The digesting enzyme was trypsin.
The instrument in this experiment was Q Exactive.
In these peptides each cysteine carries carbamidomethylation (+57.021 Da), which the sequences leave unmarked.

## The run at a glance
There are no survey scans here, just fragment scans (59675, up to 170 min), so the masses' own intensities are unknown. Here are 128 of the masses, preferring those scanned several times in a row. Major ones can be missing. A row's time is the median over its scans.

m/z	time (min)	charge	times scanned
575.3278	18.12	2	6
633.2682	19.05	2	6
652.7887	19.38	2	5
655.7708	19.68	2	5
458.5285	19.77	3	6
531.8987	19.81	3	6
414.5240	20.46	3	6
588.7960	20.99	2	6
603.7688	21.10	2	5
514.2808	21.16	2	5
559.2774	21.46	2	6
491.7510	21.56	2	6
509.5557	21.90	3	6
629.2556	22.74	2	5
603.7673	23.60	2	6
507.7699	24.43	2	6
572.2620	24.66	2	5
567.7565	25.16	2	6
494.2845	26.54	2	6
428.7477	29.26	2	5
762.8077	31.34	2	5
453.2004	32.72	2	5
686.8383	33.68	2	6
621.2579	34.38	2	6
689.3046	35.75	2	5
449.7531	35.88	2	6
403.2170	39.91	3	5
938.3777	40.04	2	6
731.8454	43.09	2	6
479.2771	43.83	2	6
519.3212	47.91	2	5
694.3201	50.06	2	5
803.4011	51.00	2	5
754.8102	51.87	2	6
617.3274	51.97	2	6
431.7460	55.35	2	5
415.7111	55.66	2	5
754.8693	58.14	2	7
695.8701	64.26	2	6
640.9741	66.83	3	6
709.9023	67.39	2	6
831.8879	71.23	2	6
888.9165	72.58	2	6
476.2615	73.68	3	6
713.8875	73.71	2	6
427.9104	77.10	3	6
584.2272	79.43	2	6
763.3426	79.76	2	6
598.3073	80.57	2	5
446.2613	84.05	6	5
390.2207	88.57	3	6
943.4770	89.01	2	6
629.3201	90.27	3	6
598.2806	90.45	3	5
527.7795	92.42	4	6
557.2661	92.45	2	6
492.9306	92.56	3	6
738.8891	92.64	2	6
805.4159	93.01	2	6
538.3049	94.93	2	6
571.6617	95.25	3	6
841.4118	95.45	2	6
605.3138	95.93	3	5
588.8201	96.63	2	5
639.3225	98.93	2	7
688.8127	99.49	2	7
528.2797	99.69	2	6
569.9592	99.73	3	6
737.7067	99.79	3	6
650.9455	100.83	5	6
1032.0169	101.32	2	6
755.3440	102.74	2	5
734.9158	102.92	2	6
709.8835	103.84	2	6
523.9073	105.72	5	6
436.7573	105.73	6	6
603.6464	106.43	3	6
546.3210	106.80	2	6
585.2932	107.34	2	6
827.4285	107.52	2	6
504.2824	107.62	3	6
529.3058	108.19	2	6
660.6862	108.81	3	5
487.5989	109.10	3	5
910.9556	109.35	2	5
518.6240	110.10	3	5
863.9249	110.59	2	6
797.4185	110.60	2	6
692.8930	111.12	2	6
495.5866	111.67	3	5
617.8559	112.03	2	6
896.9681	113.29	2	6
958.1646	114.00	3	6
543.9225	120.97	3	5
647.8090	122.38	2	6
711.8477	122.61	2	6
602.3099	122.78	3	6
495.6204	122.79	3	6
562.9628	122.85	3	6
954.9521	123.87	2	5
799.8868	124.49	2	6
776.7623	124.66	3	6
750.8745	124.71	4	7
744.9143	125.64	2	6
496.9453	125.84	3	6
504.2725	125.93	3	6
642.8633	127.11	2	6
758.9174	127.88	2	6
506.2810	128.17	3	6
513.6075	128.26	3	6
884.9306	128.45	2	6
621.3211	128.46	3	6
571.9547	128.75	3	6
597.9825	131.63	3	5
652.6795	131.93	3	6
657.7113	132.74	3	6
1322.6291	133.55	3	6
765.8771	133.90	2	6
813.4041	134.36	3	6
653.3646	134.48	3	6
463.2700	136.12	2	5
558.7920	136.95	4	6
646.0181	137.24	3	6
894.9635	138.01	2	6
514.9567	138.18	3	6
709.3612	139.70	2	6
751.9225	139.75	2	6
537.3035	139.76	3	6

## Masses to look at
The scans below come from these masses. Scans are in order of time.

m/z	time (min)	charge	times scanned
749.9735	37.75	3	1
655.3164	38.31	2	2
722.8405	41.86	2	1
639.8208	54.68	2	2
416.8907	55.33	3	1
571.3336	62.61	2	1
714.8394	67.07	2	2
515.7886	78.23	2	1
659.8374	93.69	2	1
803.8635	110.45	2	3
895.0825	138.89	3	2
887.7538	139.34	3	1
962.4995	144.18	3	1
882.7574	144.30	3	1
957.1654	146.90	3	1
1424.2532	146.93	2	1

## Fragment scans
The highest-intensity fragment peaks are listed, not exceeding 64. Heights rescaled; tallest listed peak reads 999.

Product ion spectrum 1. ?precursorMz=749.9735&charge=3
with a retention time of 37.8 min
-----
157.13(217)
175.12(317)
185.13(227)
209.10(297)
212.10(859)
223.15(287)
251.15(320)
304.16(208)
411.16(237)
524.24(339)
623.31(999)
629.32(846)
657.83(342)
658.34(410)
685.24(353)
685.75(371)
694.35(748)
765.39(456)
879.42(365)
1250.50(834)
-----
Leading candidate: AHDSLVAANPNECDNCGEM[Oxidation]K
Confidence: fairly high
Ions assigned:
| m/z | ion |
|---|---|
| 212.10 | y3²⁺ |
| 685.24 | y11²⁺ |
| 209.10 | b2 |
| 411.16 | b4 |
| 524.24 | b5 |
| 623.31 | b6 |
| 694.35 | b7 |
| 765.39 | b8 |
| 879.42 | b9 |

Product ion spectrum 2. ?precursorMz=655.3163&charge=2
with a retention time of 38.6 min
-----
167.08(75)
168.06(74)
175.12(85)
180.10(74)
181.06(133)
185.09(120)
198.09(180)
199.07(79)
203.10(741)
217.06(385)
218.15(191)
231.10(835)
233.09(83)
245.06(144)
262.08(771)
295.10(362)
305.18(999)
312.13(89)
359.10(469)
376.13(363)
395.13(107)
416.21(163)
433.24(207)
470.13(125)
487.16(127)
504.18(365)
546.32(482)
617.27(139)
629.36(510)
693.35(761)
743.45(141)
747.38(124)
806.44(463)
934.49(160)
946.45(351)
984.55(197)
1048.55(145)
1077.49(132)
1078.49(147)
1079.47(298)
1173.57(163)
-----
Leading candidate: M[Oxidation]NNQIM[Oxidation]LQSAK
Confidence: high
Ions assigned:
| m/z | ion |
|---|---|
| 218.15 | y2 |
| 305.18 | y3 |
| 433.24 | y4 |
| 546.32 | y5 |
| 693.35 | y6 |
| 806.44 | y7 |
| 934.49 | y8 |
| 1048.55 | y9 |
| 262.08 | b2 |
| 376.13 | b3 |
| 504.18 | b4 |
| 617.27 | b5 |
| 416.21 | y4-NH3 |
| 629.36 | y6-CH4SO |
| 198.09 | b2-CH4SO |
| 245.06 | b2-NH3 |
| 312.13 | b3-CH4SO |
| 359.10 | b3-NH3 |
| 487.16 | b4-NH3 |

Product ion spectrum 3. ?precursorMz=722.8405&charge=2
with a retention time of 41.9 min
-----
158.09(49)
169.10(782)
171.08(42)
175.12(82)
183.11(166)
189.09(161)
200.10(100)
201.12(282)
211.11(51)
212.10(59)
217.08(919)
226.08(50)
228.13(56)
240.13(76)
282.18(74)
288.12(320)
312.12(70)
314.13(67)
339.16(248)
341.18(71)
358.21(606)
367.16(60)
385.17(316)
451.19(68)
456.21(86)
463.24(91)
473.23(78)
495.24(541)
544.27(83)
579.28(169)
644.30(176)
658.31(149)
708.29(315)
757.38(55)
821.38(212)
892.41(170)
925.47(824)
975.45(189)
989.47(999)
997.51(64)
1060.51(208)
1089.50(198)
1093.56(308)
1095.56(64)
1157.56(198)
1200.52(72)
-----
Leading candidate: TDAPAPAIQEM[Oxidation]ER
Confidence: high
Ions assigned:
| m/z | ion |
|---|---|
| 175.12 | y1 |
| 451.19 | y3 |
| 708.29 | y5 |
| 821.38 | y6 |
| 892.41 | y7 |
| 989.47 | y8 |
| 495.24 | y8²⁺ |
| 1060.51 | y9 |
| 1157.56 | y10 |
| 579.28 | y10²⁺ |
| 217.08 | b2 |
| 288.12 | b3 |
| 385.17 | b4 |
| 456.21 | b5 |
| 158.09 | y1-NH3 |
| 644.30 | y5-CH4SO |
| 757.38 | y6-CH4SO |
| 925.47 | y8-CH4SO |
| 463.24 | y8-CH4SO²⁺ |
| 1093.56 | y10-CH4SO |
| 367.16 | b4-H2O |
| 189.09 | a2 |
| 169.10 | internal AP |
| 240.13 | internal APA |
| 282.18 | internal PAI |

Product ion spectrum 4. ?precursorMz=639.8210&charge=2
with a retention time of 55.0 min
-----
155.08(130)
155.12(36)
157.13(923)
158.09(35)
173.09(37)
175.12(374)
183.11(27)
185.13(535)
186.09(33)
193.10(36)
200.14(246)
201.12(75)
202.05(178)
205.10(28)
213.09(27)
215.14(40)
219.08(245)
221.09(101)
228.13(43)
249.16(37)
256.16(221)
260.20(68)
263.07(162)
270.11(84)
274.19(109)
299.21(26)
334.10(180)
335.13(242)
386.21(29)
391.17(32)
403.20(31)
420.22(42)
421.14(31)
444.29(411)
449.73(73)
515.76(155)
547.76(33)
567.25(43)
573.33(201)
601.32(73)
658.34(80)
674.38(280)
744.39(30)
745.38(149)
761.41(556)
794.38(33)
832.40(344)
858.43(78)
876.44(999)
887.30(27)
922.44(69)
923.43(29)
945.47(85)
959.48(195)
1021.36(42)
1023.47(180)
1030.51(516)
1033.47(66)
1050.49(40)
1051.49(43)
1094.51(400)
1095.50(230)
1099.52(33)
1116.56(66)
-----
Leading candidate: AIAM[Oxidation]DSTEGLVR
Confidence: high
Ions assigned:
| m/z | ion |
|---|---|
| 175.12 | y1 |
| 274.19 | y2 |
| 444.29 | y4 |
| 573.33 | y5 |
| 674.38 | y6 |
| 761.41 | y7 |
| 876.44 | y8 |
| 1023.47 | y9 |
| 1094.51 | y10 |
| 547.76 | y10²⁺ |
| 185.13 | b2 |
| 256.16 | b3 |
| 403.20 | b4 |
| 158.09 | y1-NH3 |
| 744.39 | y7-NH3 |
| 858.43 | y8-H2O |
| 959.48 | y9-CH4SO |
| 1030.51 | y10-CH4SO |
| 515.76 | y10-CH4SO²⁺ |
| 157.13 | a2 |
| 219.08 | internal AM[Oxidation] |
| 263.07 | internal M[Oxidation]D |
| 334.10 | internal AM[Oxidation]D |
| 421.14 | internal AM[Oxidation]DS |

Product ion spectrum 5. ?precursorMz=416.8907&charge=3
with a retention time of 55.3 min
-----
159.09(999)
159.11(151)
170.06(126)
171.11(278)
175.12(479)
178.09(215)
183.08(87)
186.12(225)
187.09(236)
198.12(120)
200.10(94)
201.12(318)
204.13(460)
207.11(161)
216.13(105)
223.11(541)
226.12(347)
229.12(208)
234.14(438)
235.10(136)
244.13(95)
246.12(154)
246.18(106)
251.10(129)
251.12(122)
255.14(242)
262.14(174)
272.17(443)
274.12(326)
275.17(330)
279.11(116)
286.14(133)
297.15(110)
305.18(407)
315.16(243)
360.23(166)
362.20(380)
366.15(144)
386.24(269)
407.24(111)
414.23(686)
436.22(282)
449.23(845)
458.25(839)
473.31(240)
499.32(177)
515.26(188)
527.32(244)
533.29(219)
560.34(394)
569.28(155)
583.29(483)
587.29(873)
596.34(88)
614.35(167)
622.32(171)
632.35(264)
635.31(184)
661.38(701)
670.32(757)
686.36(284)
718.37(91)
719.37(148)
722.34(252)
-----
Leading candidate: KGEVISWSSAGK
Confidence: high
Ions assigned:
| m/z | ion |
|---|---|
| 204.13 | y2 |
| 275.17 | y3 |
| 362.20 | y4 |
| 449.23 | y5 |
| 635.31 | y6 |
| 722.34 | y7 |
| 186.12 | b2 |
| 315.16 | b3 |
| 414.23 | b4 |
| 527.32 | b5 |
| 614.35 | b6 |
| 297.15 | b3-H2O |
| 596.34 | b6-H2O |
| 386.24 | a4 |
| 499.32 | a5 |
| 286.14 | internal GEV |
| 159.09 | imm(W) |

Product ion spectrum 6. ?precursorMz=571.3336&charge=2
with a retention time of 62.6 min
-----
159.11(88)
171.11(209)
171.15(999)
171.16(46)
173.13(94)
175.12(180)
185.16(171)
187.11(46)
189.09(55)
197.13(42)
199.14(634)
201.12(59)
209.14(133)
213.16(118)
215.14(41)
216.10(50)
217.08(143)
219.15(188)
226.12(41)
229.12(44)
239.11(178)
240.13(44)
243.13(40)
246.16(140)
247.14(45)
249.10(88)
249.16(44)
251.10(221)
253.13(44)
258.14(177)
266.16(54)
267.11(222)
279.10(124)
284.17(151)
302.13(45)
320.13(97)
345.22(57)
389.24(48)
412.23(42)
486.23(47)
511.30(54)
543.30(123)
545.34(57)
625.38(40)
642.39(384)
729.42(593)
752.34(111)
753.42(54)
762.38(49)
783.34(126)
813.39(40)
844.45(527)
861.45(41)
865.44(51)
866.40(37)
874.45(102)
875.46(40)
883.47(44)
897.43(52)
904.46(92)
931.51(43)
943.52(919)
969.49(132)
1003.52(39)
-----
Leading candidate: VVVDSPSIVAR
Confidence: high
Ions assigned:
| m/z | ion |
|---|---|
| 175.12 | y1 |
| 246.16 | y2 |
| 345.22 | y3 |
| 545.34 | y5 |
| 642.39 | y6 |
| 729.42 | y7 |
| 844.45 | y8 |
| 943.52 | y9 |
| 199.14 | b2 |
| 171.15 | a2 |
| 171.11 | internal VA |
| 173.13 | internal SI-CO |
| 185.16 | internal IV-CO |
| 201.12 | internal SI |
| 213.16 | internal IV |
| 302.13 | internal VDS |

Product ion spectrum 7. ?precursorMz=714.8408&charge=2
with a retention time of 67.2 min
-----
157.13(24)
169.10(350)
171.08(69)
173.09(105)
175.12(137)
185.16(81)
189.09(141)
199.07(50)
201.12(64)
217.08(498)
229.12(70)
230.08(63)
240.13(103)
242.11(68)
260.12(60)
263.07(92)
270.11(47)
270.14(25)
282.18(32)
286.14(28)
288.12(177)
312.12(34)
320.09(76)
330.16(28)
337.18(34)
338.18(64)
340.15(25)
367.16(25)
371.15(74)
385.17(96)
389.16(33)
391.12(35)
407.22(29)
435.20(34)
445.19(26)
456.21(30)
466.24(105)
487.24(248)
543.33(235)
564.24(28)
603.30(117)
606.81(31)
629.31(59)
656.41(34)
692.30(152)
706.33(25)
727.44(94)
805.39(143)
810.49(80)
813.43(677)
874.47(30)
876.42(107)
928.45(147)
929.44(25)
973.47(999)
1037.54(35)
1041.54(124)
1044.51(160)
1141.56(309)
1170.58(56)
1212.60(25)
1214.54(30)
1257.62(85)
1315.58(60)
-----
Against scan 3, the neutral mass is about 16.00 Da lighter. Recurring here: scan 3's b2, b3, b4, b5 and y1. Moved by the same mass: that scan's y3 to 435.20, y5 to 692.30, y6 to 805.39, y7 to 876.42, y8 to 973.47.
Leading candidate: TDAPAPAIQEMER
Confidence: high
Ions assigned:
| m/z | ion |
|---|---|
| 175.12 | y1 |
| 435.20 | y3 |
| 564.24 | y4 |
| 692.30 | y5 |
| 805.39 | y6 |
| 876.42 | y7 |
| 973.47 | y8 |
| 487.24 | y8²⁺ |
| 1044.51 | y9 |
| 1141.56 | y10 |
| 1212.60 | y11 |
| 606.81 | y11²⁺ |
| 217.08 | b2 |
| 288.12 | b3 |
| 385.17 | b4 |
| 456.21 | b5 |
| 199.07 | b2-H2O |
| 270.11 | b3-H2O |
| 367.16 | b4-H2O |
| 189.09 | a2 |
| 260.12 | a3 |
| 706.33 | precursor-NH3²⁺ |
| 169.10 | internal AP |
| 240.13 | internal APA |
| 282.18 | internal PAI |
| 337.18 | internal APAP |

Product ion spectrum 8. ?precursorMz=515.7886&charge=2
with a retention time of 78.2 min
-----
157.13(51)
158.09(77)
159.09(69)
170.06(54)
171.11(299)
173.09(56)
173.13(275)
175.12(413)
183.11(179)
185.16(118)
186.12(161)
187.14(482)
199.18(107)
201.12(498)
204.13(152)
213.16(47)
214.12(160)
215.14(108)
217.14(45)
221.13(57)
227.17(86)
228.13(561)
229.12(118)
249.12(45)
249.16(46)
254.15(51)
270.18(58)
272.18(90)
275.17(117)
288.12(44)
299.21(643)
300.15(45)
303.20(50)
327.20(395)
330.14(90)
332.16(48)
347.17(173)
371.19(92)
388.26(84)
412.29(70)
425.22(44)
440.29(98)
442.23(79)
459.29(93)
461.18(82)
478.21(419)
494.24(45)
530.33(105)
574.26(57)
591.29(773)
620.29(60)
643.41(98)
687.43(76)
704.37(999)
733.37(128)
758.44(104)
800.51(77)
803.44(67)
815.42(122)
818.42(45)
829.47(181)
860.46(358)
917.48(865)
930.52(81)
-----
Leading candidate: IGGVIIMGDR
Confidence: high
Ions assigned:
| m/z | ion |
|---|---|
| 175.12 | y1 |
| 347.17 | y3 |
| 478.21 | y4 |
| 591.29 | y5 |
| 704.37 | y6 |
| 803.44 | y7 |
| 860.46 | y8 |
| 917.48 | y9 |
| 171.11 | b2 |
| 228.13 | b3 |
| 327.20 | b4 |
| 440.29 | b5 |
| 158.09 | y1-NH3 |
| 330.14 | y3-NH3 |
| 461.18 | y4-NH3 |
| 574.26 | y5-NH3 |
| 299.21 | a4 |
| 412.29 | a5 |
| 185.16 | internal VI-CO |
| 199.18 | internal II-CO |
| 213.16 | internal VI |
| 214.12 | internal GGV |
| 227.17 | internal II |
| 270.18 | internal GVI |

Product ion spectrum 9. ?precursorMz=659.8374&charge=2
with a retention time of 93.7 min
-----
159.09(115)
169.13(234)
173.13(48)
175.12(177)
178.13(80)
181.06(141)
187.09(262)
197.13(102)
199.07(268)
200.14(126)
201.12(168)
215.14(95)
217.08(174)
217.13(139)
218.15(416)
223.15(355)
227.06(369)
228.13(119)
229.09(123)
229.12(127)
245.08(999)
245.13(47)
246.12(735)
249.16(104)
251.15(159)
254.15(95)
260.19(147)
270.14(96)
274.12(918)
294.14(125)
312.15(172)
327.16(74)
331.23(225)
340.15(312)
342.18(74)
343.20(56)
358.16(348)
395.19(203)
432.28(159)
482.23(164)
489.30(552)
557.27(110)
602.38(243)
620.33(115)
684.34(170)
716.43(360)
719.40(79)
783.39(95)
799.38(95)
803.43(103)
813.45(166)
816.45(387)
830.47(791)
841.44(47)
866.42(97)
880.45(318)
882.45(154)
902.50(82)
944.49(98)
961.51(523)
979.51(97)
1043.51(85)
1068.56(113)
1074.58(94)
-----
Leading candidate: EDLMNNLGTIAK
Confidence: high
Ions assigned:
| m/z | ion |
|---|---|
| 218.15 | y2 |
| 331.23 | y3 |
| 432.28 | y4 |
| 489.30 | y5 |
| 602.38 | y6 |
| 716.43 | y7 |
| 830.47 | y8 |
| 961.51 | y9 |
| 1074.58 | y10 |
| 245.08 | b2 |
| 358.16 | b3 |
| 200.14 | y2-H2O |
| 201.12 | y2-NH3 |
| 944.49 | y9-NH3 |
| 227.06 | b2-H2O |
| 340.15 | b3-H2O |
| 217.08 | a2 |
| 197.13 | internal TI-H2O |
| 215.14 | internal TI |
| 217.13 | internal LM-CO |
| 228.13 | internal NL |
| 229.09 | internal NN |
| 229.12 | internal DL |
| 245.13 | internal LM |
| 342.18 | internal NNL |
| 343.20 | internal GTIA |

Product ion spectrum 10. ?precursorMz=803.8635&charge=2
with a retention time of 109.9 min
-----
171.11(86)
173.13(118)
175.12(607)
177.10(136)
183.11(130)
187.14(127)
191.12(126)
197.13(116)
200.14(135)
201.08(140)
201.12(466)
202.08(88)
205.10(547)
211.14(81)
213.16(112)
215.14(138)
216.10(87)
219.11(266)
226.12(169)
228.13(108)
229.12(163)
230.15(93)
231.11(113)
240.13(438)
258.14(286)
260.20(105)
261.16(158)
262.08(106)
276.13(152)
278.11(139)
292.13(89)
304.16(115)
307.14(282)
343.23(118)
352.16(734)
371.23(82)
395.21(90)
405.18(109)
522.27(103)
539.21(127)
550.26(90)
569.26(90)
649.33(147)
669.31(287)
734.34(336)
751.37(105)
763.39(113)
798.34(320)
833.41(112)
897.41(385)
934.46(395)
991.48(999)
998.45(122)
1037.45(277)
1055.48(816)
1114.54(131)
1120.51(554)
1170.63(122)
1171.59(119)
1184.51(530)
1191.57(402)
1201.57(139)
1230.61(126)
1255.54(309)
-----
Leading candidate: FGFAEGTVEM[Oxidation]FAER
Confidence: high
Ions assigned:
| m/z | ion |
|---|---|
| 175.12 | y1 |
| 304.16 | y2 |
| 522.27 | y4 |
| 669.31 | y5 |
| 798.34 | y6 |
| 897.41 | y7 |
| 998.45 | y8 |
| 1055.48 | y9 |
| 1184.51 | y10 |
| 205.10 | b2 |
| 352.16 | b3 |
| 734.34 | y6-CH4SO |
| 833.41 | y7-CH4SO |
| 934.46 | y8-CH4SO |
| 991.48 | y9-CH4SO |
| 177.10 | a2 |
| 240.13 | internal GTV-H2O |
| 258.14 | internal GTV |
| 276.13 | internal GFA |
| 405.18 | internal GFAE |

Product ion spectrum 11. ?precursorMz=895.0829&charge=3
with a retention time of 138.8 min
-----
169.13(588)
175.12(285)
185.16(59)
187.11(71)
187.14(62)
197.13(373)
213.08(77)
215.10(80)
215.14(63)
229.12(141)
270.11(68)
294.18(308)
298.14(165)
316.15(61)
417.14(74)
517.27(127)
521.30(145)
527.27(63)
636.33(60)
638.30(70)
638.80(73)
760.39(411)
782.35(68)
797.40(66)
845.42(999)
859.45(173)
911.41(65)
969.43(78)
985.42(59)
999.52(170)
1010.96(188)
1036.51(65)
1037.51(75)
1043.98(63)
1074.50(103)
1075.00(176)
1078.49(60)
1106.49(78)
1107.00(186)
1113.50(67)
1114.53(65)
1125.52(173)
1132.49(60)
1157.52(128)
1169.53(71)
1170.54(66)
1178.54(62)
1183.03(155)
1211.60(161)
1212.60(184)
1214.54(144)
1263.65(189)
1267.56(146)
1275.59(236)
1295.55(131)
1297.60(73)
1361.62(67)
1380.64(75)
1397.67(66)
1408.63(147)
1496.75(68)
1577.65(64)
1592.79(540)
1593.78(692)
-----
Leading candidate: AALDTGAFDTFYLPDGM[Oxidation]VGSVLNDR with a sodium ion in place of a proton (+21.982 Da); the site is not settled
Confidence: low
Ions assigned:
| m/z | ion |
|---|---|
| 175.12 | y1 |
| 517.27 | y4 |
| 760.39 | y7 |
| 859.45 | y8 |
| 1178.54 | y11 |
| 1275.59 | y12 |
| 638.30 | y12²⁺ |
| 1106.49 | y20²⁺ |
| 1214.54 | y22²⁺ |
| 985.42 | b10 |
| 1132.49 | b11 |
| 1295.55 | b12 |
| 1408.63 | b13 |
| 999.52 | y10-CH4SO |
| 1211.60 | y12-CH4SO |
| 1074.50 | y20-CH4SO²⁺ |
| 1297.60 | y24-H2O²⁺ |
| 1267.56 | a12 |
| 1380.64 | a13 |
| 270.11 | internal PDG |
| 417.14 | internal PDGM[Oxidation] |
| 638.80 | y12²⁺+i |
| 1075.00 | y20-CH4SO²⁺+i |
| 1107.00 | y20²⁺+i |
| 1212.60 | y12-CH4SO+i |

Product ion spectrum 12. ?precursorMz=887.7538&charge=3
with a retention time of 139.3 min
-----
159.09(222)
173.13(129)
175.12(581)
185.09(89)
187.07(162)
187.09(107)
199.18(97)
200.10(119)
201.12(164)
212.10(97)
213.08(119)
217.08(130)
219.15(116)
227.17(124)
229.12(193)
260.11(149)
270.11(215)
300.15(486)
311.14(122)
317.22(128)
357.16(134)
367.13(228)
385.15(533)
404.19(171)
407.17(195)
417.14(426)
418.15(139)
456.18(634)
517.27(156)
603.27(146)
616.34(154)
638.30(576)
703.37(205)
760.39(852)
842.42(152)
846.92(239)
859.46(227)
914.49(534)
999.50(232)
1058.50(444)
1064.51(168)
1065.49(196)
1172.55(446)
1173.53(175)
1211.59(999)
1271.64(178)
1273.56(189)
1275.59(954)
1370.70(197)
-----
Leading candidate: AALDTGAFDTFYLPDGM[Oxidation]VGSVLNDR
Confidence: fairly high
Ions assigned:
| m/z | ion |
|---|---|
| 175.12 | y1 |
| 404.19 | y3 |
| 517.27 | y4 |
| 616.34 | y5 |
| 703.37 | y6 |
| 760.39 | y7 |
| 859.46 | y8 |
| 1275.59 | y12 |
| 638.30 | y12²⁺ |
| 1273.56 | b12 |
| 842.42 | y8-NH3 |
| 1211.59 | y12-CH4SO |
| 270.11 | internal PDG |
| 300.15 | internal ALD |
| 417.14 | internal PDGM[Oxidation] |

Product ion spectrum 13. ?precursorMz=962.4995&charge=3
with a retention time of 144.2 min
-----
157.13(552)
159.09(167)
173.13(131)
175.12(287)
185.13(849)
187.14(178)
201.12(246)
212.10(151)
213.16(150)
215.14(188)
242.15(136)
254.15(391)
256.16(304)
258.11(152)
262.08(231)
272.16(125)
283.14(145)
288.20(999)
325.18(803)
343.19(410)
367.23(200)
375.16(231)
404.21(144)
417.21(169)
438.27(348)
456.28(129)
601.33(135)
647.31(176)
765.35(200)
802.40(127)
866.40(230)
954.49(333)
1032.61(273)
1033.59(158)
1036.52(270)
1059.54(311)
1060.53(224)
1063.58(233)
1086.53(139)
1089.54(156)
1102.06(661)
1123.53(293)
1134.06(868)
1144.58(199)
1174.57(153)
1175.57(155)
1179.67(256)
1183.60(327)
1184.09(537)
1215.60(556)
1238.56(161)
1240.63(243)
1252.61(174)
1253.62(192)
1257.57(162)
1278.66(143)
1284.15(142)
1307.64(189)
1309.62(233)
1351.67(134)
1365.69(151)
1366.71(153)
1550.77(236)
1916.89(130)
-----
Leading candidate: unassigned

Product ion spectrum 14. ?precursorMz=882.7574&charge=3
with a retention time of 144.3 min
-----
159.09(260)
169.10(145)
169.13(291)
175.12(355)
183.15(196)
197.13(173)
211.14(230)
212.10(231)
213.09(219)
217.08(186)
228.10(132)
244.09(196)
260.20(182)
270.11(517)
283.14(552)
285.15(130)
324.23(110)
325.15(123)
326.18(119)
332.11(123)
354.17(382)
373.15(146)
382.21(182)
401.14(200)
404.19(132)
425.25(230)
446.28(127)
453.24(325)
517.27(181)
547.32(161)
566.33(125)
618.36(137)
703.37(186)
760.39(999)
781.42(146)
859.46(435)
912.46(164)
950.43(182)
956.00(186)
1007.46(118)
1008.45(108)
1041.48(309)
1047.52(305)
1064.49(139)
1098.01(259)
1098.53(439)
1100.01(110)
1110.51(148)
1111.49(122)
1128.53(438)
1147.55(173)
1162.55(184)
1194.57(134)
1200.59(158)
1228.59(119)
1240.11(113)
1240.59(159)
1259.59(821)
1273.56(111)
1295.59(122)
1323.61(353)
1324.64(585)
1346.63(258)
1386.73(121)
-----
Leading candidate: AALDTGAFDTFYLPDGMVGSVLNDR selected as M+1
Confidence: fairly high
Ions assigned:
| m/z | ion |
|---|---|
| 175.12 | y1 |
| 404.19 | y3 |
| 517.27 | y4 |
| 703.37 | y6 |
| 760.39 | y7 |
| 859.46 | y8 |
| 1047.52 | y10 |
| 1162.55 | y11 |
| 1259.59 | y12 |
| 1110.51 | b11 |
| 1273.56 | b12 |
| 270.11 | internal PDG |
| 401.14 | internal PDGM |

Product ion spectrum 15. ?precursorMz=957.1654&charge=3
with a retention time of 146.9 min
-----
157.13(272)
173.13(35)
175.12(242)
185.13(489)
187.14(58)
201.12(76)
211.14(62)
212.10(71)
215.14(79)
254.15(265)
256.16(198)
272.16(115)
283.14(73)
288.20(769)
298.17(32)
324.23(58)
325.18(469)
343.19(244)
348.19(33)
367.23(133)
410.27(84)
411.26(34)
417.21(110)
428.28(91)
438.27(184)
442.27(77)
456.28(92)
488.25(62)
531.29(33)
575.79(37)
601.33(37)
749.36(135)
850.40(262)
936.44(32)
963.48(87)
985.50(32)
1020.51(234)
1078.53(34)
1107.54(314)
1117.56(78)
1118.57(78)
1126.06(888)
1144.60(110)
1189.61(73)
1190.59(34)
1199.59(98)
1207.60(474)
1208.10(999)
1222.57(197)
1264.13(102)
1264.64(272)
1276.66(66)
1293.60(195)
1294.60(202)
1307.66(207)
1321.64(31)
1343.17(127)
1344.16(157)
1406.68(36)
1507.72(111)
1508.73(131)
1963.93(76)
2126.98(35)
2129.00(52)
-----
Leading candidate: no peptide assigned

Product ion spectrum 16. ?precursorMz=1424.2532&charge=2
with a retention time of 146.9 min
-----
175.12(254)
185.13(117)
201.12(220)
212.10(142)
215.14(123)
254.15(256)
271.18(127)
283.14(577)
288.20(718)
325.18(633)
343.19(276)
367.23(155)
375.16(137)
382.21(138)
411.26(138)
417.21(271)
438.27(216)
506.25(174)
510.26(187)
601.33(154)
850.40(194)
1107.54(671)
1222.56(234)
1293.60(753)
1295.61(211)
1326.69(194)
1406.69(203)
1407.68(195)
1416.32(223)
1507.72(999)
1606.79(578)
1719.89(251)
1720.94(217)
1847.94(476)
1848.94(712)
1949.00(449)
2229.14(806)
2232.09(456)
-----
Leading candidate: ALASIYPNAVQLVTLADSGITSMQDLR
Confidence: high
Ions assigned:
| m/z | ion |
|---|---|
| 175.12 | y1 |
| 288.20 | y2 |
| 850.40 | y7 |
| 1107.54 | y10 |
| 1222.56 | y11 |
| 1293.60 | y12 |
| 1406.69 | y13 |
| 1507.72 | y14 |
| 1606.79 | y15 |
| 1719.89 | y16 |
| 1847.94 | y17 |
| 2229.14 | y21 |
| 185.13 | b2 |
| 343.19 | b4 |
| 271.18 | y2-NH3 |
| 325.18 | b4-H2O |
| 438.27 | b5-H2O |
| 601.33 | b6-H2O |
| 201.12 | internal SI |
| 212.10 | internal PN |
| 215.14 | internal TL |
| 283.14 | internal PNA |
| 375.16 | internal YPN |
| 382.21 | internal PNAV |
| 1848.94 | y17+i |

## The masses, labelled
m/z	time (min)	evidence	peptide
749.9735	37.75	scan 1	AHDSLVAANPNECDNCGEM[Oxidation]K
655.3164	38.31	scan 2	M[Oxidation]NNQIM[Oxidation]LQSAK
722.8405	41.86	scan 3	TDAPAPAIQEM[Oxidation]ER
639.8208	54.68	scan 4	AIAM[Oxidation]DSTEGLVR
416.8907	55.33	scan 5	KGEVISWSSAGK
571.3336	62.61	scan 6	VVVDSPSIVAR
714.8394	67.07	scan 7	TDAPAPAIQEMER
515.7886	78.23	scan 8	IGGVIIMGDR
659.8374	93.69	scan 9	EDLMNNLGTIAK
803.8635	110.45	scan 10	FGFAEGTVEM[Oxidation]FAER
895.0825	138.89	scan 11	AALDTGAFDTFYLPDGM[Oxidation]VGSVLNDR with a sodium ion in place of a proton (+21.982 Da) (unlocalised) (only a guess)
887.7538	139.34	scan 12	AALDTGAFDTFYLPDGM[Oxidation]VGSVLNDR
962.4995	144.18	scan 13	unlabelled
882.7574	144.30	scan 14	AALDTGAFDTFYLPDGMVGSVLNDR selected as M+1
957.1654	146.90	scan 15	unlabelled
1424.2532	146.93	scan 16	ALASIYPNAVQLVTLADSGITSMQDLR